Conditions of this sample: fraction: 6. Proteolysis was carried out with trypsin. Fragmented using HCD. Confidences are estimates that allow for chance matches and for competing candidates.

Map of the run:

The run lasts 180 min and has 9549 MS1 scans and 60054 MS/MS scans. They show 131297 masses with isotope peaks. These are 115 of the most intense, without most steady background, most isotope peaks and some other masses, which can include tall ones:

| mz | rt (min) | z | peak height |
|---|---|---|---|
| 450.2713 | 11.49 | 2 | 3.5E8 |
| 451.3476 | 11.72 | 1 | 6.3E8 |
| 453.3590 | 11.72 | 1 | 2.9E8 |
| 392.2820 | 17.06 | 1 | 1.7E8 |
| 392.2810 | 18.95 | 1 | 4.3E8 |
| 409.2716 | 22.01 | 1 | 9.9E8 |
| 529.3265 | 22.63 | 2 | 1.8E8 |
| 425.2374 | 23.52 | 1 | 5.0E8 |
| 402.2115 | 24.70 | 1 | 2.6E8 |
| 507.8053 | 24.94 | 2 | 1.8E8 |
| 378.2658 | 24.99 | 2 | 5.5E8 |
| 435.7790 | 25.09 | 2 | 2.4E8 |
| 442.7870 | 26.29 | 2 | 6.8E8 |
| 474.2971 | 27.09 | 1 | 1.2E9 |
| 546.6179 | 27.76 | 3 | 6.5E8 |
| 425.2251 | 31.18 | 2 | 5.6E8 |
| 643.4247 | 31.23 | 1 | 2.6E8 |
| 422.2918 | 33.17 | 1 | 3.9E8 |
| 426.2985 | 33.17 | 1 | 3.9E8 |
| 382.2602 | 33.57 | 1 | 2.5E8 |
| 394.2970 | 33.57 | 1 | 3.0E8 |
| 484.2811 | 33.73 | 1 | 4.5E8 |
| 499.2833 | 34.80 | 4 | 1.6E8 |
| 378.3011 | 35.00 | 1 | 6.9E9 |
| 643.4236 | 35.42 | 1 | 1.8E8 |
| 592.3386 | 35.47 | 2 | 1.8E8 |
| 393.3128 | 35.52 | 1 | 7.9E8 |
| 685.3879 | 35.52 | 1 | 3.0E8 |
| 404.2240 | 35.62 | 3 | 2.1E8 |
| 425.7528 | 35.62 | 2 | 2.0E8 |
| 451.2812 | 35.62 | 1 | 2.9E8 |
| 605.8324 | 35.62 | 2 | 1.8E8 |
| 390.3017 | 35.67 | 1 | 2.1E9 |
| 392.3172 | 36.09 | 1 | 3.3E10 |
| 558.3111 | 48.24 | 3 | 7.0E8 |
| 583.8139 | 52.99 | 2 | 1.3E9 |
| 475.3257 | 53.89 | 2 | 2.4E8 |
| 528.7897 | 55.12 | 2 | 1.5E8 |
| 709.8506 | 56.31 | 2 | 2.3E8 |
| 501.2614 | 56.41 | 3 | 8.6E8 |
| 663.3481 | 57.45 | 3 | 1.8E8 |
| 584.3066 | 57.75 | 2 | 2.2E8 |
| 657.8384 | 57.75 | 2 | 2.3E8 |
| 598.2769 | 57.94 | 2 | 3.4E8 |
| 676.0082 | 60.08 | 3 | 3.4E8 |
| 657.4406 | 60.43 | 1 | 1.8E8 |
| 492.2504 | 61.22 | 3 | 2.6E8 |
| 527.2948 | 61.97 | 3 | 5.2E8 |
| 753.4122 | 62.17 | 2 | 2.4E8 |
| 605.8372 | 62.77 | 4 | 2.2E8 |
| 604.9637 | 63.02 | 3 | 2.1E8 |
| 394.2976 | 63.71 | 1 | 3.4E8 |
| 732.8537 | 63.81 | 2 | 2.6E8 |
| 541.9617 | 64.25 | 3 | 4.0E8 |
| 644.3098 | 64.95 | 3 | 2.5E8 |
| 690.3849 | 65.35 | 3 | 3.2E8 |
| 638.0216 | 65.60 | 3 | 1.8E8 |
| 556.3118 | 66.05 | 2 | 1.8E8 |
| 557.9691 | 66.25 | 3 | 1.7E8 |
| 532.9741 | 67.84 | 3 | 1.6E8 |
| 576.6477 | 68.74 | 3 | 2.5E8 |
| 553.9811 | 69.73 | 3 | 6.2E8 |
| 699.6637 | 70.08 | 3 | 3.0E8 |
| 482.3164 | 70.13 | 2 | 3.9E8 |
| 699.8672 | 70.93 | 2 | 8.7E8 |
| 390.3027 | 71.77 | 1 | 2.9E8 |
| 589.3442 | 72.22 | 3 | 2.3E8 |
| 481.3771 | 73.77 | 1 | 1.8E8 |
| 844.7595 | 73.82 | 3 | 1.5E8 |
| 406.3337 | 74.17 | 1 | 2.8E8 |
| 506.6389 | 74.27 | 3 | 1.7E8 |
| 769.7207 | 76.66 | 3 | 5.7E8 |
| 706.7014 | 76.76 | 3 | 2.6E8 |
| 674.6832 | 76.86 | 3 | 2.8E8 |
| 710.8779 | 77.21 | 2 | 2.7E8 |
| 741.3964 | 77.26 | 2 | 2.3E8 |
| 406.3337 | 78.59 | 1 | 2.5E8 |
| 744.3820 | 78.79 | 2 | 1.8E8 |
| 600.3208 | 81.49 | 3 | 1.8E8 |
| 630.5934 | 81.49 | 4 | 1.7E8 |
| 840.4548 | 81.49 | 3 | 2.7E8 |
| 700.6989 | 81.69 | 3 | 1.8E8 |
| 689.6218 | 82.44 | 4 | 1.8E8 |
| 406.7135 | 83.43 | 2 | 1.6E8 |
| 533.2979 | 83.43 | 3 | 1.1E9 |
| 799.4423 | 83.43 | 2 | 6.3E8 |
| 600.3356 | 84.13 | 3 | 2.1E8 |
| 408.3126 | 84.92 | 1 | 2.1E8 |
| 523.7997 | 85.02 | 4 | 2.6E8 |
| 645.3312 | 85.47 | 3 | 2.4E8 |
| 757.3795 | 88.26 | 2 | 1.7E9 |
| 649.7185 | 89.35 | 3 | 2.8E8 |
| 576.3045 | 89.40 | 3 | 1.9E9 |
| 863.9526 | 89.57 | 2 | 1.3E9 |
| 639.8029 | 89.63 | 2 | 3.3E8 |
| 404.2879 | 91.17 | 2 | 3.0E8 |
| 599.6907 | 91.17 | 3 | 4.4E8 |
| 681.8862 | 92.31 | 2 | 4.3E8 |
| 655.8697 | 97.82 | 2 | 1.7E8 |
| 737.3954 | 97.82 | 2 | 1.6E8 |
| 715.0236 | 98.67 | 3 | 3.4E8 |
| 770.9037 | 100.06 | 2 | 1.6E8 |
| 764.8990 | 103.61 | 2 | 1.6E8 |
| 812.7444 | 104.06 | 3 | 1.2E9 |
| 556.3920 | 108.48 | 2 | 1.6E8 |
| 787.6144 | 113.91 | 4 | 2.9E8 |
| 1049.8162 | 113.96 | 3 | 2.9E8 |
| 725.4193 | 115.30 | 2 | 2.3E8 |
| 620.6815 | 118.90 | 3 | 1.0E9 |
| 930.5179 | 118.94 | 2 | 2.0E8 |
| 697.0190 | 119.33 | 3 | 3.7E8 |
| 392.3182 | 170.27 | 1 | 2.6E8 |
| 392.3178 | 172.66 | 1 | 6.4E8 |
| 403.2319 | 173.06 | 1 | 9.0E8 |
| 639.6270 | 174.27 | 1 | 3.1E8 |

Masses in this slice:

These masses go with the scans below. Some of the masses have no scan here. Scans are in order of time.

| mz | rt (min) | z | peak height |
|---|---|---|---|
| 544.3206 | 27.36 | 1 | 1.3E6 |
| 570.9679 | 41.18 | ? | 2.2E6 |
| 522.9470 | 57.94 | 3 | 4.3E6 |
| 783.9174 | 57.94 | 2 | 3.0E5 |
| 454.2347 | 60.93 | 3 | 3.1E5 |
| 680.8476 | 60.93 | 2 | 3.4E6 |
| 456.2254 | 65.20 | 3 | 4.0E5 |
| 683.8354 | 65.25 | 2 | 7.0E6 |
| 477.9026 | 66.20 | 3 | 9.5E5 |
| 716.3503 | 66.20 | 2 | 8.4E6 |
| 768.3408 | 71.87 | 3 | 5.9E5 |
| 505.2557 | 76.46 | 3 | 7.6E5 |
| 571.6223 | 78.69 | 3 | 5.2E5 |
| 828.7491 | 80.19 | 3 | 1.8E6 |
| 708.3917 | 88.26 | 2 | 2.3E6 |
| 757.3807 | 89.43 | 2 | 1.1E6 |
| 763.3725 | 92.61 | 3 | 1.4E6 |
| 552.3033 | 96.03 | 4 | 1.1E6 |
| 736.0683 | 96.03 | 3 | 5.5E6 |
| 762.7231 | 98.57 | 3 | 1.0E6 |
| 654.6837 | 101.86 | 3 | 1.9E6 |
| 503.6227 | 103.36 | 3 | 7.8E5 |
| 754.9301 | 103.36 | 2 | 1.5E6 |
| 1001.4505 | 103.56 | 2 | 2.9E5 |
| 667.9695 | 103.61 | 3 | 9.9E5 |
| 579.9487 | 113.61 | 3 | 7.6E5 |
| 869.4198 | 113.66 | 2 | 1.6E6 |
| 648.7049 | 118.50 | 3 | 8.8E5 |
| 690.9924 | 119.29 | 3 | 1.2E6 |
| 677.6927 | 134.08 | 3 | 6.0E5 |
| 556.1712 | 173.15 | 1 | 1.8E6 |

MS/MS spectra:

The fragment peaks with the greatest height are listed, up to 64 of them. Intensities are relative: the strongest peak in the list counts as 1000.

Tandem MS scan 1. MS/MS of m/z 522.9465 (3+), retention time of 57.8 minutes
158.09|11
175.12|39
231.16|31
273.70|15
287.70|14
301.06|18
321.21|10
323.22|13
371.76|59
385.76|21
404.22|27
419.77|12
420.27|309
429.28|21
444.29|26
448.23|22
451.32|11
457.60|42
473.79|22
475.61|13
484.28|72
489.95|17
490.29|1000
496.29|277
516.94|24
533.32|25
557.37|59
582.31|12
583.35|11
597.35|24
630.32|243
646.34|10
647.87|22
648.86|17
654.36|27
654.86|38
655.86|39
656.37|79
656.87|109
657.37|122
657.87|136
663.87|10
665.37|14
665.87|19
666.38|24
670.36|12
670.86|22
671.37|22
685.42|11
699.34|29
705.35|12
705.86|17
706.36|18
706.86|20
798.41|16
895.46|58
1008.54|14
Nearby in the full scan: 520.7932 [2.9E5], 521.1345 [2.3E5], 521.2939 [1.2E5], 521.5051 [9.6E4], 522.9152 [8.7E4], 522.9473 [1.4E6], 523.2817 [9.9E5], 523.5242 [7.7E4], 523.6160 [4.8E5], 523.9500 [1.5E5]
Ranking:
  [TMTpro]-RIPVS[Phospho]PEQTR, 99%
Annotation: 158.09 (y1-NH3) | 175.12 (y1) | 231.16 (b1²⁺) | 287.70 (b2²⁺) | 385.76 (b4²⁺) | 404.22 (y3) | 420.27 (b5-H3PO4²⁺) | 448.23 (y8-H3PO4²⁺) | 490.29 (prec-H3PO4³⁺) | 516.94 (prec-H2O³⁺) | 533.32 (b7-H3PO4²⁺) | 557.37 (b2-NH3) | 582.31 (b7²⁺) | 597.35 (b8-H3PO4²⁺) | 630.32 (y5) | 646.34 (b8²⁺) | 647.87 (b9-H3PO4²⁺) | 699.34 (y6-H3PO4) | 798.41 (y7-H3PO4) | 895.46 (y8-H3PO4) | 1008.54 (y9-H3PO4)

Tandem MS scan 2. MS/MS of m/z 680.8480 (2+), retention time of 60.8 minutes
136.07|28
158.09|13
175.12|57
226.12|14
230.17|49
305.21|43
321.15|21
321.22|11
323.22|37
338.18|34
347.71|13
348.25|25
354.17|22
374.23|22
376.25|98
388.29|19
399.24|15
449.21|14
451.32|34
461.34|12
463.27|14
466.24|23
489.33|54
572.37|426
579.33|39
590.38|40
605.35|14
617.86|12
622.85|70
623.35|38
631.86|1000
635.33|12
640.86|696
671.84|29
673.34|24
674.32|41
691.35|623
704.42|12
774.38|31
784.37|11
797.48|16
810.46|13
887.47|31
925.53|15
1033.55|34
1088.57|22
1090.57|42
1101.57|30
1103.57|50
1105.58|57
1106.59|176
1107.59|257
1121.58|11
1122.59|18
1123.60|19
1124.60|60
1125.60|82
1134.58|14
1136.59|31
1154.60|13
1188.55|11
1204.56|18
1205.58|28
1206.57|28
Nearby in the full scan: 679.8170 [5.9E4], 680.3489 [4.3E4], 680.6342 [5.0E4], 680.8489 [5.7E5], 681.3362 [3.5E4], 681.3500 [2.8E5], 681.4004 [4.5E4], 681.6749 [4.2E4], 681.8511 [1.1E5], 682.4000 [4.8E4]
Ranking:
  [TMTpro]-ALT[Phospho]PQQYR, 99%
Annotation: 136.07 (immonium Y) | 158.09 (y1-NH3) | 175.12 (y1) | 226.12 (int. PQ) | 305.21 (whole tag) | 321.15 (y2-NH3) | 338.18 (y2) | 348.25 (a1) | 354.17 (int. PQQ) | 376.25 (b1) | 449.21 (y3-NH3) | 461.34 (a2) | 466.24 (y3) | 489.33 (b2) | 572.37 (b3-H3PO4) | 631.86 (prec-H3PO4²⁺) | 671.84 (prec-H2O²⁺) | 674.32 (y5-NH3) | 691.35 (y5) | 774.38 (y6-H3PO4) | 797.48 (b5-H3PO4) | 887.47 (y7-H3PO4) | 925.53 (b6-H3PO4)

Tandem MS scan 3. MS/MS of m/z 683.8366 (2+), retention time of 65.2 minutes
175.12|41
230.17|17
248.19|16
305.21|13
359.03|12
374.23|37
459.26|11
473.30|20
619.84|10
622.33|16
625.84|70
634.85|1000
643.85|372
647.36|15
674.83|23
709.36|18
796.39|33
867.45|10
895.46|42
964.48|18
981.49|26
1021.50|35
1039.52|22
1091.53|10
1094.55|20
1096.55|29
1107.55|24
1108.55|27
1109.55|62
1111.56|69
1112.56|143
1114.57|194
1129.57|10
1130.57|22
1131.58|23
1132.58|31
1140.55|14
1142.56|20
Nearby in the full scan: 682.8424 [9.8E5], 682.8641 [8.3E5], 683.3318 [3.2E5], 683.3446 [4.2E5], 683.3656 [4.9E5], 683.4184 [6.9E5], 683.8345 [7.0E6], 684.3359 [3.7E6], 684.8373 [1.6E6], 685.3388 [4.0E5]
Ranking:
  [TMTpro]-S[Phospho]VSSYGNIR, 99%
Annotation: 175.12 (y1) | 305.21 (whole tag) | 459.26 (y4) | 473.30 (b2-H3PO4) | 622.33 (y5) | 634.85 (prec-H3PO4²⁺) | 647.36 (b4-H3PO4) | 674.83 (prec-H2O²⁺) | 709.36 (y6) | 796.39 (y7) | 867.45 (b6-H3PO4) | 895.46 (y8) | 981.49 (b7-H3PO4)

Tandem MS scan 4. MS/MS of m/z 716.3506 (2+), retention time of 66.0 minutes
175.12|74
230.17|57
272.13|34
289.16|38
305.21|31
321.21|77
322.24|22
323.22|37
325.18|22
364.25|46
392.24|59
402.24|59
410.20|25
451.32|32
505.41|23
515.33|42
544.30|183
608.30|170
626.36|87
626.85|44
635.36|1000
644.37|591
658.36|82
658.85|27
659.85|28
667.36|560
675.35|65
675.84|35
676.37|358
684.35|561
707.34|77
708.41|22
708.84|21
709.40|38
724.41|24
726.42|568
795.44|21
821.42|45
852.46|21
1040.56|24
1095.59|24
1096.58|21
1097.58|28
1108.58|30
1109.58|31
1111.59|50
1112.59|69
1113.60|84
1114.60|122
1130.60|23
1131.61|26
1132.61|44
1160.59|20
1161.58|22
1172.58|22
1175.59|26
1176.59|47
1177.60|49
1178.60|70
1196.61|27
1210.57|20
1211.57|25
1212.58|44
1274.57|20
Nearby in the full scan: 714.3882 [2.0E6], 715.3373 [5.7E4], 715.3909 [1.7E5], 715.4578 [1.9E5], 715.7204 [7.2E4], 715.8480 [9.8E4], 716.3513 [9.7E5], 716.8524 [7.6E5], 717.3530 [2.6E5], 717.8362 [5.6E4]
Ranking:
  [TMTpro]-SM[Oxidation]S[Phospho]PNLLNR, 99%
Annotation: 175.12 (y1) | 272.13 (y2-NH3) | 289.16 (y2) | 305.21 (whole tag) | 325.18 (int. PNL) | 364.25 (a1) | 392.24 (b1) | 402.24 (y3) | 515.33 (y4) | 608.30 (b3-H3PO4) | 667.36 (prec-H3PO4²⁺) | 684.35 (prec-CH4SO²⁺) | 707.34 (prec-H2O²⁺) | 709.40 (y6-NH3) | 726.42 (y6) | 795.44 (y7-H3PO4)

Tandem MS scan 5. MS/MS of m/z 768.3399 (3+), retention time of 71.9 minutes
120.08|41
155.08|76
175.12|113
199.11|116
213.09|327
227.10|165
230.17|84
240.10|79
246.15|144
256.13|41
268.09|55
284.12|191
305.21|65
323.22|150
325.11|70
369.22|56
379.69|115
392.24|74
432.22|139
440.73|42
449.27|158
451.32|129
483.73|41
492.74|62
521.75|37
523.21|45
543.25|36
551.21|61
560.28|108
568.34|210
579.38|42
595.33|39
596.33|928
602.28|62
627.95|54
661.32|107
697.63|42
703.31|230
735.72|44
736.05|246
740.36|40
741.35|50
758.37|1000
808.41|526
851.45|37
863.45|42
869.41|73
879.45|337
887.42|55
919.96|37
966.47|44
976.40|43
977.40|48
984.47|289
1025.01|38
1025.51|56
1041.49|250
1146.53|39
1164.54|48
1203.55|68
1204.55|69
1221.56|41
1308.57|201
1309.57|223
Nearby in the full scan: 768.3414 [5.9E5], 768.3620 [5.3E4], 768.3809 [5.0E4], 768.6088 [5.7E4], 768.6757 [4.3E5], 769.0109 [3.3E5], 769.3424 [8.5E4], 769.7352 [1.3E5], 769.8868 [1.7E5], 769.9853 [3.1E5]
Ranking:
  [TMTpro]-SGFPDASS[Phospho]EGPEPTQGEAR, 90%
  [TMTpro]-SGFPDAS[Phospho]SEGPEPTQGEAR, 10%
The peaks do not settle the modification site.
Annotation (first sequence): 120.08 (immonium F) | 155.08 (int. GP) | 175.12 (y1) | 199.11 (int. PT) | 213.09 (int. PD) | 227.10 (int. PE) | 246.15 (y2) | 284.12 (int. PDA) | 305.21 (whole tag) | 379.69 (y7²⁺) | 392.24 (b1) | 432.22 (y4) | 449.27 (b2) | 483.73 (y9-H2O²⁺) | 492.74 (y9²⁺) | 543.25 (y5-NH3) | 560.28 (y5) | 568.34 (a3) | 596.33 (b3) | 661.32 (y6) | 740.36 (y7-H2O) | 741.35 (y7-NH3) | 758.37 (y7) | 808.41 (b5) | 851.45 (a6) | 869.41 (y8-H2O) | 879.45 (b6) | 887.42 (y8) | 966.47 (b7) | 984.47 (y9) | 1041.49 (y10) | 1164.54 (b9-H3PO4) | 1221.56 (b10-H3PO4)

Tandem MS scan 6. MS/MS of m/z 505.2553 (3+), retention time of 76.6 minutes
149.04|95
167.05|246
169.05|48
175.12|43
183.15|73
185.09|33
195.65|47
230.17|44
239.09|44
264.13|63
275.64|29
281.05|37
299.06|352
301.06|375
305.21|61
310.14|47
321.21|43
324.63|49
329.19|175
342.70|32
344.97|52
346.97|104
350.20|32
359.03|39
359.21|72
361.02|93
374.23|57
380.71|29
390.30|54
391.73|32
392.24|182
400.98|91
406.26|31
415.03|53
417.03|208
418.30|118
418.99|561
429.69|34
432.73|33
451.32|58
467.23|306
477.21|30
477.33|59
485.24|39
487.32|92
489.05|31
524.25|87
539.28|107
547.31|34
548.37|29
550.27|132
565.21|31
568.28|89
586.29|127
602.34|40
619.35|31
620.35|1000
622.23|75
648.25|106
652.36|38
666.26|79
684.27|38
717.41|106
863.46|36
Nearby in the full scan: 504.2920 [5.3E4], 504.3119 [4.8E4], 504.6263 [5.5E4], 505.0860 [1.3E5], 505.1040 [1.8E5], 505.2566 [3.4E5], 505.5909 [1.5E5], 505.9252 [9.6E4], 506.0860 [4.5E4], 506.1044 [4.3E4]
Ranking:
  [TMTpro]-ISDPLTSS[Phospho]PGR, 85%
  [TMTpro]-ISDPLTS[Phospho]SPGR, 10%
The peaks do not settle the modification site.
Annotation (first sequence): 175.12 (y1) | 305.21 (whole tag) | 329.19 (y3) | 390.30 (a1) | 418.30 (b1) | 477.33 (a2) | 485.24 (y5-H3PO4) | 487.32 (b2-H2O) | 565.21 (y5-H2O) | 586.29 (y6-H3PO4) | 602.34 (b3-H2O) | 620.35 (b3) | 666.26 (y6-H2O) | 684.27 (y6) | 717.41 (b4)

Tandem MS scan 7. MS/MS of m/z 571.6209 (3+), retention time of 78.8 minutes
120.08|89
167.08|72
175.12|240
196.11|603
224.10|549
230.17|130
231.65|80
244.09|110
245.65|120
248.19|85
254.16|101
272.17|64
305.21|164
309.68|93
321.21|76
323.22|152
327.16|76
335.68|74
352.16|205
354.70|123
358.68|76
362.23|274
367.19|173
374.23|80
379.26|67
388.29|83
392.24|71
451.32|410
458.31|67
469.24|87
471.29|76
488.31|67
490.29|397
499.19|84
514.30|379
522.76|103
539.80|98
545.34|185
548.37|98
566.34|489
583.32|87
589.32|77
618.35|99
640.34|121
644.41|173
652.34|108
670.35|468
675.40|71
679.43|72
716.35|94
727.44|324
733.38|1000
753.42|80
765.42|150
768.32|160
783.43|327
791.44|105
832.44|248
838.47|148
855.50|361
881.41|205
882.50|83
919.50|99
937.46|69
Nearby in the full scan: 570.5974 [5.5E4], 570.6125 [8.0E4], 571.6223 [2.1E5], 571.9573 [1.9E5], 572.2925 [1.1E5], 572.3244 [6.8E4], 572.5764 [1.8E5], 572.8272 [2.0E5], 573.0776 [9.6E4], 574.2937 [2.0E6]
Ranking:
  [TMTpro]-GQQDVLSS[Phospho]PLER, 98%
Annotation: 175.12 (y1) | 305.21 (whole tag) | 335.68 (y6-H3PO4²⁺) | 362.23 (b1) | 490.29 (b2) | 514.30 (y4) | 583.32 (y5-H3PO4) | 618.35 (b3) | 670.35 (y6-H3PO4) | 716.35 (b4-NH3) | 733.38 (b4) | 768.32 (y6) | 783.43 (y7-H3PO4) | 832.44 (b5) | 881.41 (y7) | 882.50 (y8-H3PO4)

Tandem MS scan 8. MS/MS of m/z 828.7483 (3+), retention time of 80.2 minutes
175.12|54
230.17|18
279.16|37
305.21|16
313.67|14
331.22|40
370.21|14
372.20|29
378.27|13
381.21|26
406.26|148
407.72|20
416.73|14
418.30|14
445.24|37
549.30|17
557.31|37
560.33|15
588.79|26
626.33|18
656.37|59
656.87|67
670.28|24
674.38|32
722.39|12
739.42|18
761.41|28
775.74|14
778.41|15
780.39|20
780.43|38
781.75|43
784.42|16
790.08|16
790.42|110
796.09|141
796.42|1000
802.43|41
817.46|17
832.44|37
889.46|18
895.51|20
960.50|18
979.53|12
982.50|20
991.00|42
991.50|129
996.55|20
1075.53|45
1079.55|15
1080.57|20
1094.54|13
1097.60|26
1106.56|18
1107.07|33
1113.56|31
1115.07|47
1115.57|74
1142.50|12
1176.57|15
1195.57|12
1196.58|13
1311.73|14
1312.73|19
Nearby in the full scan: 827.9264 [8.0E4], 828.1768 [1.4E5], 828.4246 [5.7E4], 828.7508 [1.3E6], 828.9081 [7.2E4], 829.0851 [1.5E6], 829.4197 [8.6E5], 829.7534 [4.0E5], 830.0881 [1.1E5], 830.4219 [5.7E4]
Ranking:
  [TMTpro]-TPGNSAGADTLTTGVIS[Phospho]PERR, 99%
Annotation: 175.12 (y1) | 279.16 (y4²⁺) | 305.21 (whole tag) | 313.67 (y5-H3PO4²⁺) | 331.22 (y2) | 370.21 (y6-H3PO4²⁺) | 378.27 (a1) | 406.26 (b1) | 549.30 (y10-H3PO4²⁺) | 557.31 (y4) | 560.33 (b3) | 626.33 (y5-H3PO4) | 656.37 (b4-H2O) | 674.38 (b4) | 739.42 (y6-H3PO4) | 761.41 (b5) | 796.09 (prec-H3PO4³⁺) | 832.44 (b6) | 889.46 (b7) | 895.51 (y8-H3PO4) | 960.50 (b8) | 991.00 (y20-H3PO4²⁺) | 996.55 (y9-H3PO4) | 1075.53 (b9) | 1097.60 (y10-H3PO4) | 1176.57 (b10) | 1195.57 (y10) | 1196.58 (y10 isotope) | 1311.73 (y12-H3PO4) | 1312.73 (y12-H3PO4 isotope)

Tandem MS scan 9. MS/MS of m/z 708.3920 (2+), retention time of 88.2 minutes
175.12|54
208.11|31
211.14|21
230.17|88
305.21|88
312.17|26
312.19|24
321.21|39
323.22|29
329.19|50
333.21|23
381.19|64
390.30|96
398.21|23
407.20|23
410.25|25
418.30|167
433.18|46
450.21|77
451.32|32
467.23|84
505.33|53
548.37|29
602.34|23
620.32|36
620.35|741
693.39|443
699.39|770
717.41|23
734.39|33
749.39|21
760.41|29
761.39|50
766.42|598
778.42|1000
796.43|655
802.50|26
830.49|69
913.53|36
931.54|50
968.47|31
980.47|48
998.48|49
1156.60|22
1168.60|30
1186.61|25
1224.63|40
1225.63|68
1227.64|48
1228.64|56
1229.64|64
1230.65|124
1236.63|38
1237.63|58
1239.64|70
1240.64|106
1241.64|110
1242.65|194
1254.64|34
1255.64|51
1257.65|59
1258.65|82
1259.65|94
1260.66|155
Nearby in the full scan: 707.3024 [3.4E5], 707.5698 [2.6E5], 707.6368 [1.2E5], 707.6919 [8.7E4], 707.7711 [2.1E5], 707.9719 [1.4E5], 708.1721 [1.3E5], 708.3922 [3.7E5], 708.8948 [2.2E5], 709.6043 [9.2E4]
Compared with scan 6, this peptide measures about 97.97 Da lighter. Shared peaks include scan 6's b1, b3, b4, y1 and y3.
Ranking:
  [TMTpro]-ISDPLTSS[Dehydrated]PGR, 85%
Annotation: 175.12 (y1) | 211.14 (int. PL) | 305.21 (whole tag) | 312.17 (y3-NH3) | 312.19 (int. PLT) | 329.19 (y3) | 381.19 (y4-NH3) | 390.30 (a1) | 398.21 (y4) | 418.30 (b1) | 467.23 (y5-H2O) | 505.33 (b2) | 602.34 (b3-H2O) | 620.35 (b3) | 717.41 (b4) | 778.42 (y8-H2O) | 796.43 (y8) | 802.50 (a5) | 830.49 (b5) | 913.53 (b6-H2O) | 931.54 (b6) | 980.47 (y10-H2O) | 998.48 (y10)

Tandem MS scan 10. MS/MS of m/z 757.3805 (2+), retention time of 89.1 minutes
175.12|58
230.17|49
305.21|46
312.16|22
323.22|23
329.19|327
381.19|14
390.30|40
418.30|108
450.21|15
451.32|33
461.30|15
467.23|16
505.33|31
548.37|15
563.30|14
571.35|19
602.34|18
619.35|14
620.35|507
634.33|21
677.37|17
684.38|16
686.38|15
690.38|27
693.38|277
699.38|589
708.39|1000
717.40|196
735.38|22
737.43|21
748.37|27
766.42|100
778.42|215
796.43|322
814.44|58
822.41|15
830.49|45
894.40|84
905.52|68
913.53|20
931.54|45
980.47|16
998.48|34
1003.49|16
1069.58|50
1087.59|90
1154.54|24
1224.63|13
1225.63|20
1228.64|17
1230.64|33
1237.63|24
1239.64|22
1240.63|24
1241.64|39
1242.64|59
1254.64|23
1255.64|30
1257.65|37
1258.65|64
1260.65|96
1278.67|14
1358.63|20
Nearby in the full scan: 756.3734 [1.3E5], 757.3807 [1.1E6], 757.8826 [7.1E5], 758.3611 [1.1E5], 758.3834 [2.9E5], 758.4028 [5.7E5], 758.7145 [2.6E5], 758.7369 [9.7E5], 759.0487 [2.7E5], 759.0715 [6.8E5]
Same neutral mass as scan 6, at another charge, but 13 min later. Recurring here: that scan's b1, b3, y1 and y3.
Ranking:
  [TMTpro]-ISDPLTSS[Phospho]PGR, 90%
  [TMTpro]-ISDPLTS[Phospho]SPGR, 5%
The peaks do not settle the modification site.
Annotation (first sequence): 175.12 (y1) | 305.21 (whole tag) | 312.16 (y3-NH3) | 329.19 (y3) | 390.30 (a1) | 418.30 (b1) | 505.33 (b2) | 602.34 (b3-H2O) | 620.35 (b3) | 708.39 (prec-H3PO4²⁺) | 748.37 (prec-H2O²⁺) | 796.43 (y8-H3PO4) | 830.49 (b5) | 894.40 (y8) | 913.53 (b6-H2O) | 931.54 (b6) | 998.48 (y10-H3PO4) | 1087.59 (b8-H3PO4)

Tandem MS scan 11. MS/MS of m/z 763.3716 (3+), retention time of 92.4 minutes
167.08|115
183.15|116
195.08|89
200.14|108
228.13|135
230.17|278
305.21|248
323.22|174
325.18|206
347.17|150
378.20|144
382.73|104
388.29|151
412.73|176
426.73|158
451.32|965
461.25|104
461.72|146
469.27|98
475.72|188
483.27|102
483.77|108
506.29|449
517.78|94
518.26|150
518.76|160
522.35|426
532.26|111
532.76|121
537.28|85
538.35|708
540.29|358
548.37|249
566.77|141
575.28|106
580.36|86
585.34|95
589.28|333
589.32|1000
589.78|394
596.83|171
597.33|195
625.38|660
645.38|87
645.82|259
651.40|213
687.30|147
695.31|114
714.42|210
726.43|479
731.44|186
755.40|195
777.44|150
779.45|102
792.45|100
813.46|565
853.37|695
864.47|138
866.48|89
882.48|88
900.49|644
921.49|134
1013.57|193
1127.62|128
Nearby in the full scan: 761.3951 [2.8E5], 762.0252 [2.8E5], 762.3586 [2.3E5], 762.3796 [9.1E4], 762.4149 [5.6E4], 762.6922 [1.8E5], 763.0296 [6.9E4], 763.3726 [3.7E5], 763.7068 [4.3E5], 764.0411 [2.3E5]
Ranking:
  [TMTpro]-SNT[Phospho]PS[Phospho]PLNLSSTSSK[TMTpro], 98%
Annotation: 200.14 (int. LN-CO) | 228.13 (int. LN) | 305.21 (whole tag) | 325.18 (int. PLN) | 451.32 (y1) | 506.29 (b2) | 538.35 (y2) | 589.32 (b3-H3PO4) | 625.38 (y3) | 687.30 (b3) | 726.43 (y4) | 813.46 (y5) | 853.37 (b5-H3PO4) | 882.48 (y6-H2O) | 900.49 (y6) | 1013.57 (y7) | 1127.62 (y8)

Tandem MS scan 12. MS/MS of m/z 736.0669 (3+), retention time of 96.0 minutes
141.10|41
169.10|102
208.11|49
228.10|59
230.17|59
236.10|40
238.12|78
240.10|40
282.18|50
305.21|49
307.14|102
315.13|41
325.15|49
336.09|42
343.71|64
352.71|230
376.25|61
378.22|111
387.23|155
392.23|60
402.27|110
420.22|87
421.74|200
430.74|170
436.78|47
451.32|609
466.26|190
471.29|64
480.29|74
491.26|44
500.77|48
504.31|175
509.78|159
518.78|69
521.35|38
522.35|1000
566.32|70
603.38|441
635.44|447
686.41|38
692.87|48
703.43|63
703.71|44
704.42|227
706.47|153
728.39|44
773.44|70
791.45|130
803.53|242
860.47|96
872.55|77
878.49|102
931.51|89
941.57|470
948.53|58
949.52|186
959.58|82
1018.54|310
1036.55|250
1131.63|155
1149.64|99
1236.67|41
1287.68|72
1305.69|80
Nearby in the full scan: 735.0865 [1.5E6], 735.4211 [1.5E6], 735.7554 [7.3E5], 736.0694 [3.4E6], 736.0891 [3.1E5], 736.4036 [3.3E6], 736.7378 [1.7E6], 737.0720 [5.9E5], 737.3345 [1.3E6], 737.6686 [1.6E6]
Ranking:
  [TMTpro]-AGAVTSSASLSS[Phospho]PALAK[TMTpro], 99%
Annotation: 141.10 (int. PA-CO) | 169.10 (int. PA) | 282.18 (int. PAL) | 305.21 (whole tag) | 336.09 (int. S[Phospho]PA) | 376.25 (b1) | 402.27 (y5²⁺) | 436.78 (y6-H3PO4²⁺) | 451.32 (y1) | 480.29 (y7-H3PO4²⁺) | 504.31 (b3) | 522.35 (y2) | 603.38 (b4) | 635.44 (y3) | 686.41 (b5-H2O) | 704.42 (b5) | 706.47 (y4) | 773.44 (b6-H2O) | 791.45 (b6) | 803.53 (y5) | 860.47 (b7-H2O) | 872.55 (y6-H3PO4) | 878.49 (b7) | 931.51 (b8-H2O) | 949.52 (b8) | 959.58 (y7-H3PO4) | 1018.54 (b9-H2O) | 1036.55 (b9) | 1131.63 (b10-H2O) | 1149.64 (b10) | 1236.67 (b11) | 1305.69 (b12-H3PO4)

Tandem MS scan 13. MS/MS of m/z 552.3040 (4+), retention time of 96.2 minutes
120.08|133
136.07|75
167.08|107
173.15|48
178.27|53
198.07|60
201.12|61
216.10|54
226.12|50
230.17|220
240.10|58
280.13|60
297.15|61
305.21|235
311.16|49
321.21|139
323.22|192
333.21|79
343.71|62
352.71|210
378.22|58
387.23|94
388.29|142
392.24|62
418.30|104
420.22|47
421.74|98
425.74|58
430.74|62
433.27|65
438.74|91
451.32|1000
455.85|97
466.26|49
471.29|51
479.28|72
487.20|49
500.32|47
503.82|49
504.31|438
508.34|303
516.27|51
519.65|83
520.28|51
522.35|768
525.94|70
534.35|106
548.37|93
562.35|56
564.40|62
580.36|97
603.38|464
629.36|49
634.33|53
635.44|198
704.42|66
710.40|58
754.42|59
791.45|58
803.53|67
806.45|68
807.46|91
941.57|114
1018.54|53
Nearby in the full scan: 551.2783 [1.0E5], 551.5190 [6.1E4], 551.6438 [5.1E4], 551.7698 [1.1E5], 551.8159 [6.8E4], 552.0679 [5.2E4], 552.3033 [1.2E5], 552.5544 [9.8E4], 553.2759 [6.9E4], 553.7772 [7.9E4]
The same neutral mass as scan 12, at another charge and at about the same time. A modification may sit on another residue here, which would move the fragments between the two sites. Recurring here: that scan's b3, b4, b5, b6, y1, y2, y3 and y5.
Ranking:
  [TMTpro]-AGAVTSS[Phospho]ASLSSPALAK[TMTpro], 50%
  [TMTpro]-AGAVTS[Phospho]SASLSSPALAK[TMTpro], 35%
  [TMTpro]-AGAVTSSASLSS[Phospho]PALAK[TMTpro], 5%
The peaks do not settle the modification site.
Annotation (first sequence): 201.12 (int. VT) | 305.21 (whole tag) | 433.27 (b2) | 451.32 (y1) | 504.31 (b3) | 522.35 (y2) | 603.38 (b4) | 635.44 (y3) | 704.42 (b5) | 791.45 (b6) | 803.53 (y5) | 1018.54 (b9-H3PO4)

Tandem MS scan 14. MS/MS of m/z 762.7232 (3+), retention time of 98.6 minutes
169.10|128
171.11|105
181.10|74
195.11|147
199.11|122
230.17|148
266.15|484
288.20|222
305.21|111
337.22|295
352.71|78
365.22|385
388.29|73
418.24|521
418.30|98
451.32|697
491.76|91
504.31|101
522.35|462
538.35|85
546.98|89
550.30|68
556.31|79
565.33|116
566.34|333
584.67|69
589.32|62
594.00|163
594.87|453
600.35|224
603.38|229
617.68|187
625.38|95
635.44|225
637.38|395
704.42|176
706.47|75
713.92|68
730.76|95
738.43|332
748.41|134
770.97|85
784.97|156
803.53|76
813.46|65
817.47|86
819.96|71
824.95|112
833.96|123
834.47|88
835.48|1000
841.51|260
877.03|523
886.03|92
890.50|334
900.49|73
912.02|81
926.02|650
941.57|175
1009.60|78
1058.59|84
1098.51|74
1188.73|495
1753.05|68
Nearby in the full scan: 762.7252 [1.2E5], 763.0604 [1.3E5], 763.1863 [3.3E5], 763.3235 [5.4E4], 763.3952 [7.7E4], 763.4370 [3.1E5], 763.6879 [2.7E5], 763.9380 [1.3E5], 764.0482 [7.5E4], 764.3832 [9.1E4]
Ranking:
  [TMTpro]-AGAVTS[Phospho]SASLSS[Phospho]PALAK[TMTpro], 25%
  [TMTpro]-AGAVTS[Phospho]SAS[Phospho]LSSPALAK[TMTpro], 20%
  [TMTpro]-AGAVTSS[Phospho]ASLSS[Phospho]PALAK[TMTpro], 15%
  [TMTpro]-AGAVTS[Phospho]S[Phospho]ASLSSPALAK[TMTpro], 15%
The peaks do not settle the modification site.
Annotation (first sequence): 305.21 (whole tag) | 451.32 (y1) | 504.31 (b3) | 522.35 (y2) | 603.38 (b4) | 635.44 (y3) | 704.42 (b5) | 706.47 (y4) | 803.53 (y5) | 1098.51 (b9-H2O)

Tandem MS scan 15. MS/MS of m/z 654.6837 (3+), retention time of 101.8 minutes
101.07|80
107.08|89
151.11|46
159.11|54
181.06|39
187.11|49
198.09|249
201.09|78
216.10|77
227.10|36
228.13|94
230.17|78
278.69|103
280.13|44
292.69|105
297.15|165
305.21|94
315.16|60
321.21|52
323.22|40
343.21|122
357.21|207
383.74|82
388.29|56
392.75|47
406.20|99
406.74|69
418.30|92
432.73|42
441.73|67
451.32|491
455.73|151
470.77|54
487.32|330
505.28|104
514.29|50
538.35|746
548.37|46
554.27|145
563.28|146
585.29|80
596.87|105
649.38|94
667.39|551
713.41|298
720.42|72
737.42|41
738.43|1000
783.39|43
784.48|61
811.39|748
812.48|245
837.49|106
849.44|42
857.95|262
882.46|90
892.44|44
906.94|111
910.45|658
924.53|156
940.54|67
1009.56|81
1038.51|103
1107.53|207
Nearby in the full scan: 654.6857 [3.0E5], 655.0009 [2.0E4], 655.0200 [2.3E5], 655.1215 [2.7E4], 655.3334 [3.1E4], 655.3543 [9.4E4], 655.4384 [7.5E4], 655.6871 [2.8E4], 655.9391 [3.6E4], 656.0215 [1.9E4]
Ranking:
  [TMTpro]-LS[Phospho]PEVQSVAESK[TMTpro], 99%
Annotation: 101.07 (immonium Q) | 159.11 (int. SV-CO) | 187.11 (int. SV) | 198.09 (int. QS-H2O) | 201.09 (int. AE) | 216.10 (int. QS) | 227.10 (int. PE) | 228.13 (int. VQ) | 297.15 (int. VQS-H2O) | 305.21 (whole tag) | 315.16 (int. VQS) | 418.30 (b1) | 451.32 (y1) | 487.32 (b2-H3PO4) | 538.35 (y2) | 585.29 (b2) | 649.38 (y3-H2O) | 667.39 (y3) | 713.41 (b4-H3PO4) | 720.42 (y4-H2O) | 738.43 (y4) | 783.39 (a4) | 811.39 (b4) | 812.48 (b5-H3PO4) | 837.49 (y5) | 882.46 (a5) | 892.44 (b5-H2O) | 910.45 (b5) | 924.53 (y6) | 940.54 (b6-H3PO4) | 1038.51 (b6) | 1107.53 (b7-H2O)

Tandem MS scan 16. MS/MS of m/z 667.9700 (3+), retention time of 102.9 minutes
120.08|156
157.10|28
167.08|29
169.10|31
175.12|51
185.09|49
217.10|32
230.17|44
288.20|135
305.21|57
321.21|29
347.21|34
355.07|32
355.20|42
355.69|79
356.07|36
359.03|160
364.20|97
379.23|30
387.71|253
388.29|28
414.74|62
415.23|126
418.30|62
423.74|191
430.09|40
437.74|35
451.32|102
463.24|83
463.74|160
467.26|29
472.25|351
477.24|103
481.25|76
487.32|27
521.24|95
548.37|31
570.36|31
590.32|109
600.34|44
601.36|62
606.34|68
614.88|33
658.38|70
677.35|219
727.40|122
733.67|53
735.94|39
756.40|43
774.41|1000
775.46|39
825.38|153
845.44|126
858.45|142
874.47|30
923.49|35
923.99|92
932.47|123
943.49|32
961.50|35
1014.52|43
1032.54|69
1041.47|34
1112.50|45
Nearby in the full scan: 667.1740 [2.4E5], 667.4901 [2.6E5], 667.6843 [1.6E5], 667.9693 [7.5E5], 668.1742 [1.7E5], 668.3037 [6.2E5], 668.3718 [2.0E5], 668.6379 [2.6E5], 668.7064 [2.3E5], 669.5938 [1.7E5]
Ranking:
  [TMTpro]-LS[Phospho]NGS[Phospho]FSAPSLTNSR, 95%
Annotation: 120.08 (immonium F) | 157.10 (int. PS-CO) | 167.08 (int. PS-H2O) | 169.10 (int. AP) | 175.12 (y1) | 185.09 (int. PS) | 305.21 (whole tag) | 387.71 (y7²⁺) | 418.30 (b1) | 477.24 (y4) | 487.32 (b2-H3PO4) | 590.32 (y5) | 601.36 (b3-H3PO4) | 658.38 (b4-H3PO4) | 677.35 (y6) | 756.40 (y7-H2O) | 774.41 (y7) | 825.38 (b5-H3PO4) | 845.44 (y8) | 932.47 (y9)

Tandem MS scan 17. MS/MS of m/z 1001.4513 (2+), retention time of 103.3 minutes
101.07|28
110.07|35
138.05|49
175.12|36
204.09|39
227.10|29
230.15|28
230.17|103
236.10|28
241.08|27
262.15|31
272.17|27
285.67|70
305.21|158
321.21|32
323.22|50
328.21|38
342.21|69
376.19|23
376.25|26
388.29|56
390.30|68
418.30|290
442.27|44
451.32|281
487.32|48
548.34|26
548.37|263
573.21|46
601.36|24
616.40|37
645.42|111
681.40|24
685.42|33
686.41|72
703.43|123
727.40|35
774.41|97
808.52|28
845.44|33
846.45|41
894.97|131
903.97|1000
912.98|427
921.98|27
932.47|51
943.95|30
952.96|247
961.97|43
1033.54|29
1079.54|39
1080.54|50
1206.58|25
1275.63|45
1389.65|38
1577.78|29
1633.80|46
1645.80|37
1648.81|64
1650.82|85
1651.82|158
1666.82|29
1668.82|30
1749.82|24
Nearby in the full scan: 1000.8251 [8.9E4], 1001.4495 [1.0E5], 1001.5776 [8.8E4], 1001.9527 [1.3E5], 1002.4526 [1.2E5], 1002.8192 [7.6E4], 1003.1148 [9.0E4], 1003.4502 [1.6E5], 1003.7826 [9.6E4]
The same neutral mass as scan 16, at another charge and at about the same time. Recurring here: that scan's b1, y1, y7, y8 and y9.
Ranking:
  [TMTpro]-LS[Phospho]NGS[Phospho]FSAPSLTNSR, 90%
Annotation: 175.12 (y1) | 262.15 (y2) | 305.21 (whole tag) | 376.19 (y3) | 390.30 (a1) | 418.30 (b1) | 487.32 (b2-H3PO4) | 601.36 (b3-H3PO4) | 774.41 (y7) | 845.44 (y8) | 932.47 (y9) | 1079.54 (y10) | 1080.54 (y10 isotope)

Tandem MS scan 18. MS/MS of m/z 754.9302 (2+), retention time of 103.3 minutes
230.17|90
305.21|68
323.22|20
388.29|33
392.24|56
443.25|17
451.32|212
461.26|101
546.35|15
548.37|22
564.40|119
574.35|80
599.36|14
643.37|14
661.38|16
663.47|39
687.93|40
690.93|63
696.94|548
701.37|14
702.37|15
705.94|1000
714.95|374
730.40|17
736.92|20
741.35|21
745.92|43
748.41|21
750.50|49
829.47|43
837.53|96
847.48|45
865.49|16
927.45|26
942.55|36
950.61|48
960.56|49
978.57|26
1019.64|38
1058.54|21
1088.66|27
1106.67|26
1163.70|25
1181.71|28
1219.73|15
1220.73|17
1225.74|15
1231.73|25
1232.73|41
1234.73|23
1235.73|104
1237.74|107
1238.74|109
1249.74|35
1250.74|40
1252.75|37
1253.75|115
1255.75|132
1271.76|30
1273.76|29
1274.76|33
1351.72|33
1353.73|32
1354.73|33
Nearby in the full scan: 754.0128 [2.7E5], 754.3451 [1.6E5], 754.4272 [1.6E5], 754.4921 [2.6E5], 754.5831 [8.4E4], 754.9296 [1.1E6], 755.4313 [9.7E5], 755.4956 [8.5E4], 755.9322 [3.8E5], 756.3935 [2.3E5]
Ranking:
  [TMTpro]-SS[Phospho]ISSVLK[TMTpro], 98%
Annotation: 305.21 (whole tag) | 392.24 (b1) | 451.32 (y1) | 461.26 (b2-H3PO4) | 564.40 (y2) | 574.35 (b3-H3PO4) | 661.38 (b4-H3PO4) | 663.47 (y3) | 705.94 (prec-H3PO4²⁺) | 741.35 (b4-H2O) | 745.92 (prec-H2O²⁺) | 748.41 (b5-H3PO4) | 750.50 (y4) | 837.53 (y5) | 847.48 (b6-H3PO4) | 927.45 (b6-H2O) | 950.61 (y6) | 960.56 (b7-H3PO4) | 1019.64 (y7-H3PO4) | 1058.54 (b7)

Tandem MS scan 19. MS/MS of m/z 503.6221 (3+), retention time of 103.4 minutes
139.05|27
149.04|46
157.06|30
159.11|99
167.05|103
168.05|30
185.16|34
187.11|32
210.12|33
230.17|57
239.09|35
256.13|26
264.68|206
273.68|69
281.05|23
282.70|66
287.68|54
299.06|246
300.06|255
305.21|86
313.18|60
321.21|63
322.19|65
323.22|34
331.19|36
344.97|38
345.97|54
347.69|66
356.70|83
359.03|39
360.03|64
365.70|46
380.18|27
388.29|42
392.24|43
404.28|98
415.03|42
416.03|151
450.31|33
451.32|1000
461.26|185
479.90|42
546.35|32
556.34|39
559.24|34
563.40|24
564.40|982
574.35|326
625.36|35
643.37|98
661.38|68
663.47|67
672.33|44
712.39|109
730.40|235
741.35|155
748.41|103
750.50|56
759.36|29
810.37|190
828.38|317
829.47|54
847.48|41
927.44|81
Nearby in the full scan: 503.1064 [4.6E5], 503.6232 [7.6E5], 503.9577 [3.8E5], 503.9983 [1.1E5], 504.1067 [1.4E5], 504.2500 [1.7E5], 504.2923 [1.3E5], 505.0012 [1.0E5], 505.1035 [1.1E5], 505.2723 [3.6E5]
The same neutral mass as scan 18, in a different charge state and at about the same time. Shared peaks include that scan's y1, y2, y3 and y4.
Ranking:
  [TMTpro]-SS[Phospho]ISSVLK[TMTpro], 85%
  [TMTpro]-S[Phospho]SISSVLK[TMTpro], 10%
The peaks do not settle the modification site.
Annotation (first sequence): 159.11 (int. SV-CO) | 187.11 (int. SV) | 282.70 (y2²⁺) | 305.21 (whole tag) | 451.32 (y1) | 461.26 (b2-H3PO4) | 559.24 (b2) | 564.40 (y2) | 574.35 (b3-H3PO4) | 661.38 (b4-H3PO4) | 663.47 (y3) | 672.33 (b3) | 741.35 (b4-H2O) | 748.41 (b5-H3PO4) | 750.50 (y4) | 759.36 (b4) | 828.38 (b5-H2O) | 847.48 (b6-H3PO4) | 927.44 (b6-H2O)

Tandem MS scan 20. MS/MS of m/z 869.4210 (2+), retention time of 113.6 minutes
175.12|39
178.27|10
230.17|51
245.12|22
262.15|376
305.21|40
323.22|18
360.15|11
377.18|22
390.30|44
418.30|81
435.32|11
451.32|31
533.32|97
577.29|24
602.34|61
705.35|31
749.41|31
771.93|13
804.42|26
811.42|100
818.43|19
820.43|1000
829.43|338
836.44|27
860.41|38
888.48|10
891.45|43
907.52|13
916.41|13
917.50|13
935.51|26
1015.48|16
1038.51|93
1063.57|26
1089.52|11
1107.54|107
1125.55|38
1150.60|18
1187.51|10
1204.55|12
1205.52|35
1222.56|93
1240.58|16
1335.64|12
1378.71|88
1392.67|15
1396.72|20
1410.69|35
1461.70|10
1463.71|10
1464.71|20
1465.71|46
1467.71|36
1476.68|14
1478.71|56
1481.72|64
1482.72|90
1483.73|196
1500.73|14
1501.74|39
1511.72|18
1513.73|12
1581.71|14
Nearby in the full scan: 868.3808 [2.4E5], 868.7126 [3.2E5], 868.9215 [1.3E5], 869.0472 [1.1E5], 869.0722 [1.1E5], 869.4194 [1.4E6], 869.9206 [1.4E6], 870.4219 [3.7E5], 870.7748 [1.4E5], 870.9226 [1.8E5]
Ranking:
  [TMTpro]-IDS[Phospho]FSVQSLDSR, 99%
Annotation: 175.12 (y1) | 245.12 (y2-NH3) | 262.15 (y2) | 305.21 (whole tag) | 360.15 (y3-NH3) | 377.18 (y3) | 390.30 (a1) | 418.30 (b1) | 533.32 (b2) | 577.29 (y5) | 602.34 (b3-H3PO4) | 705.35 (y6) | 749.41 (b4-H3PO4) | 804.42 (y7) | 820.43 (prec-H3PO4²⁺) | 836.44 (b5-H3PO4) | 860.41 (prec-H2O²⁺) | 891.45 (y8) | 916.41 (b5-H2O) | 935.51 (b6-H3PO4) | 1015.48 (b6-H2O) | 1038.51 (y9) | 1063.57 (b7-H3PO4) | 1107.54 (y10-H3PO4) | 1150.60 (b8-H3PO4) | 1187.51 (y10-H2O) | 1205.52 (y10) | 1222.56 (y11-H3PO4) | 1378.71 (b10-H3PO4) | 1476.68 (b10)

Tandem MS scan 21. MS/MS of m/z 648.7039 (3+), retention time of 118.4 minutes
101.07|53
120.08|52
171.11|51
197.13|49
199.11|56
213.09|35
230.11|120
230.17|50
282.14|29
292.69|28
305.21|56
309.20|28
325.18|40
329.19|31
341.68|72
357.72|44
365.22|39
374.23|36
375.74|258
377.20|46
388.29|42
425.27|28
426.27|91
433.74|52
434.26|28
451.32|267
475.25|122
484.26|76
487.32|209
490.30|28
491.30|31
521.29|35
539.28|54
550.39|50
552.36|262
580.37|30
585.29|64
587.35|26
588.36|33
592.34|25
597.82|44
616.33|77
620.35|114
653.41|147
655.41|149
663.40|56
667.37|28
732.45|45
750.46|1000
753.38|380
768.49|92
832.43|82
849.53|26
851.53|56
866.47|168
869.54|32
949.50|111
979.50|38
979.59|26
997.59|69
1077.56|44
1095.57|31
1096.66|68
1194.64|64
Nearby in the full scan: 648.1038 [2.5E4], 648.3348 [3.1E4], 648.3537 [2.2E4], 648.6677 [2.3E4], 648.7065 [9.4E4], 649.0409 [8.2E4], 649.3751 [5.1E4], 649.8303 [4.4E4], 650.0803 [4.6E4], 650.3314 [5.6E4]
Ranking:
  [TMTpro]-S[Phospho]LPALTQVPTTK[TMTpro], 98%
Annotation: 101.07 (immonium Q) | 171.11 (int. PT-CO) | 197.13 (int. VP) | 199.11 (int. PT) | 230.11 (int. TQ) | 305.21 (whole tag) | 325.18 (int. QVP) | 375.74 (y4²⁺) | 425.27 (y5²⁺) | 451.32 (y1) | 487.32 (b2-H3PO4) | 552.36 (y2) | 585.29 (b2) | 587.35 (y8-H2O²⁺) | 653.41 (y3) | 655.41 (b4-H3PO4) | 732.45 (y4-H2O) | 750.46 (y4) | 753.38 (b4) | 768.49 (b5-H3PO4) | 849.53 (y5) | 866.47 (b5) | 869.54 (b6-H3PO4) | 949.50 (b6-H2O) | 997.59 (b7-H3PO4) | 1077.56 (b7-H2O) | 1095.57 (b7) | 1096.66 (b8-H3PO4) | 1194.64 (b8)

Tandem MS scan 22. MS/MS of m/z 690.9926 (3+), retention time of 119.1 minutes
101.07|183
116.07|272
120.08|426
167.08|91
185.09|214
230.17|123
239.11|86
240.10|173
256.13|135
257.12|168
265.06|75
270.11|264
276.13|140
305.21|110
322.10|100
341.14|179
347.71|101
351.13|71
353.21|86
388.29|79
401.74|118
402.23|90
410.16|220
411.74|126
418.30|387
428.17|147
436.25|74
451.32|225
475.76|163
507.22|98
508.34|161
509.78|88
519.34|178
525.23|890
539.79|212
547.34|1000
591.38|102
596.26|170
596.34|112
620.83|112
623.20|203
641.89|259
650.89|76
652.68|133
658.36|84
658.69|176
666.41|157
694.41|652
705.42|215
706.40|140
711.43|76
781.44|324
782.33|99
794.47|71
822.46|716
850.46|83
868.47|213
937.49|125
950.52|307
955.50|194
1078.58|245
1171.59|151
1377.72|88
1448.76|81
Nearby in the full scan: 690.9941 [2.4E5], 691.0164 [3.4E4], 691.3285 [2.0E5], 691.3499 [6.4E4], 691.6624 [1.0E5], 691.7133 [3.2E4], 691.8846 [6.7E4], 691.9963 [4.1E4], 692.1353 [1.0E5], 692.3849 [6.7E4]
Ranking:
  [TMTpro]-LEFQQQLGEAPGDAS[Phospho]P, 98%
Annotation: 101.07 (immonium Q) | 116.07 (y1) | 120.08 (immonium F) | 185.09 (y2-H3PO4) | 256.13 (y3-H3PO4) | 257.12 (int. QQ) | 265.06 (y2-H2O) | 270.11 (int. PGD) | 276.13 (int. FQ) | 305.21 (whole tag) | 341.14 (int. APGD) | 418.30 (b1) | 428.17 (y5-H3PO4) | 519.34 (a2) | 525.23 (y6-H3PO4) | 547.34 (b2) | 596.26 (y7-H3PO4) | 623.20 (y6) | 666.41 (a3) | 694.41 (b3) | 782.33 (y9-H3PO4) | 794.47 (a4) | 822.46 (b4) | 950.52 (b5) | 1078.58 (b6) | 1377.72 (b9) | 1448.76 (b10)

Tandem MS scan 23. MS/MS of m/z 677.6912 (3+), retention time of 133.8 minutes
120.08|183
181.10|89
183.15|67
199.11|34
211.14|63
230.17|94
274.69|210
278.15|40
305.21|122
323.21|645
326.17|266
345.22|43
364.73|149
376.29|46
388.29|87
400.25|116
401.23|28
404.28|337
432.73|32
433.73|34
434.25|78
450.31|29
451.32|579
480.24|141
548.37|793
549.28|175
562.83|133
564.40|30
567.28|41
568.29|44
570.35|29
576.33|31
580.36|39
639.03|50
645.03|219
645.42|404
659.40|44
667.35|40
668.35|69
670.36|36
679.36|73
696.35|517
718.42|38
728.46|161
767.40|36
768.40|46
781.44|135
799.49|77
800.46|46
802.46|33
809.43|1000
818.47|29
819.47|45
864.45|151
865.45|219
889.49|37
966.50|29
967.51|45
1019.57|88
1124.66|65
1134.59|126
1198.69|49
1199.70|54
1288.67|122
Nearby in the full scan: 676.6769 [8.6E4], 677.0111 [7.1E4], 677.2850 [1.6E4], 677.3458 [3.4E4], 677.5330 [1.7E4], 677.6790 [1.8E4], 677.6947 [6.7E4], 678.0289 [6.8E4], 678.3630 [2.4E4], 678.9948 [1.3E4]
Ranking:
  [TMTpro]-EDFLPLDAT[Phospho]PPK[TMTpro], 99%
Annotation: 120.08 (immonium F) | 183.15 (int. LP-CO) | 211.14 (int. LP) | 274.69 (y2²⁺) | 305.21 (whole tag) | 323.21 (y3²⁺) | 326.17 (int. PLD) | 364.73 (y4-H3PO4²⁺) | 400.25 (y5-H3PO4²⁺) | 434.25 (b1) | 451.32 (y1) | 548.37 (y2) | 549.28 (b2) | 562.83 (y8-H3PO4²⁺) | 645.03 (prec-H3PO4³⁺) | 645.42 (y3) | 696.35 (b3) | 728.46 (y4-H3PO4) | 781.44 (a4) | 799.49 (y5-H3PO4) | 809.43 (b4) | 1019.57 (b6) | 1124.66 (y8-H3PO4) | 1134.59 (b7) | 1288.67 (b9-H3PO4)

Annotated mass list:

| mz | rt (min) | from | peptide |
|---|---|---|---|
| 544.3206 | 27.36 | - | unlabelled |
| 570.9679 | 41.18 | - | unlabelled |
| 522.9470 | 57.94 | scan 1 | [TMTpro]-RIPVS[Phospho]PEQTR |
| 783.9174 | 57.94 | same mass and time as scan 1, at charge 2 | [TMTpro]-RIPVS[Phospho]PEQTR |
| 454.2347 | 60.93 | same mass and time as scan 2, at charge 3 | [TMTpro]-ALT[Phospho]PQQYR |
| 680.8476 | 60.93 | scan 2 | [TMTpro]-ALT[Phospho]PQQYR |
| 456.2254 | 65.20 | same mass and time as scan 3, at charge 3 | [TMTpro]-S[Phospho]VSSYGNIR |
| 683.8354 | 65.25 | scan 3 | [TMTpro]-S[Phospho]VSSYGNIR |
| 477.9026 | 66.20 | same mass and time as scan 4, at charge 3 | [TMTpro]-SM[Oxidation]S[Phospho]PNLLNR |
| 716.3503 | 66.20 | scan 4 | [TMTpro]-SM[Oxidation]S[Phospho]PNLLNR |
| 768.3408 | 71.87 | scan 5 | [TMTpro]-SGFPDASS[Phospho]EGPEPTQGEAR (site uncertain) |
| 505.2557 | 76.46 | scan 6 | [TMTpro]-ISDPLTSS[Phospho]PGR (site uncertain) |
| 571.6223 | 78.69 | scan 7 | [TMTpro]-GQQDVLSS[Phospho]PLER |
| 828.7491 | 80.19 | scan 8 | [TMTpro]-TPGNSAGADTLTTGVIS[Phospho]PERR |
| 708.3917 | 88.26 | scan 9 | [TMTpro]-ISDPLTSS[Dehydrated]PGR |
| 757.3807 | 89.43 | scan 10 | [TMTpro]-ISDPLTSS[Phospho]PGR (site uncertain) |
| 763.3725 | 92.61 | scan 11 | [TMTpro]-SNT[Phospho]PS[Phospho]PLNLSSTSSK[TMTpro] |
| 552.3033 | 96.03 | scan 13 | [TMTpro]-AGAVTSS[Phospho]ASLSSPALAK[TMTpro] (site uncertain) |
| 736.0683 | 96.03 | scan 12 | [TMTpro]-AGAVTSSASLSS[Phospho]PALAK[TMTpro] |
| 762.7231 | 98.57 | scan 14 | [TMTpro]-AGAVTS[Phospho]SASLSS[Phospho]PALAK[TMTpro] (only a guess) |
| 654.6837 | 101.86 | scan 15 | [TMTpro]-LS[Phospho]PEVQSVAESK[TMTpro] |
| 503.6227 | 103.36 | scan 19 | [TMTpro]-SS[Phospho]ISSVLK[TMTpro] (site uncertain) |
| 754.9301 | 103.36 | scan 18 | [TMTpro]-SS[Phospho]ISSVLK[TMTpro] |
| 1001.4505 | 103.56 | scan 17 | [TMTpro]-LS[Phospho]NGS[Phospho]FSAPSLTNSR |
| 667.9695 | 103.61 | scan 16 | [TMTpro]-LS[Phospho]NGS[Phospho]FSAPSLTNSR |
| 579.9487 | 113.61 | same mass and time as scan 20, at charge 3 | [TMTpro]-IDS[Phospho]FSVQSLDSR |
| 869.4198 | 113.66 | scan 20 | [TMTpro]-IDS[Phospho]FSVQSLDSR |
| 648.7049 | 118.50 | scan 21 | [TMTpro]-S[Phospho]LPALTQVPTTK[TMTpro] |
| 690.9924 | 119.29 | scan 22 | [TMTpro]-LEFQQQLGEAPGDAS[Phospho]P |
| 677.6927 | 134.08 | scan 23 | [TMTpro]-EDFLPLDAT[Phospho]PPK[TMTpro] |
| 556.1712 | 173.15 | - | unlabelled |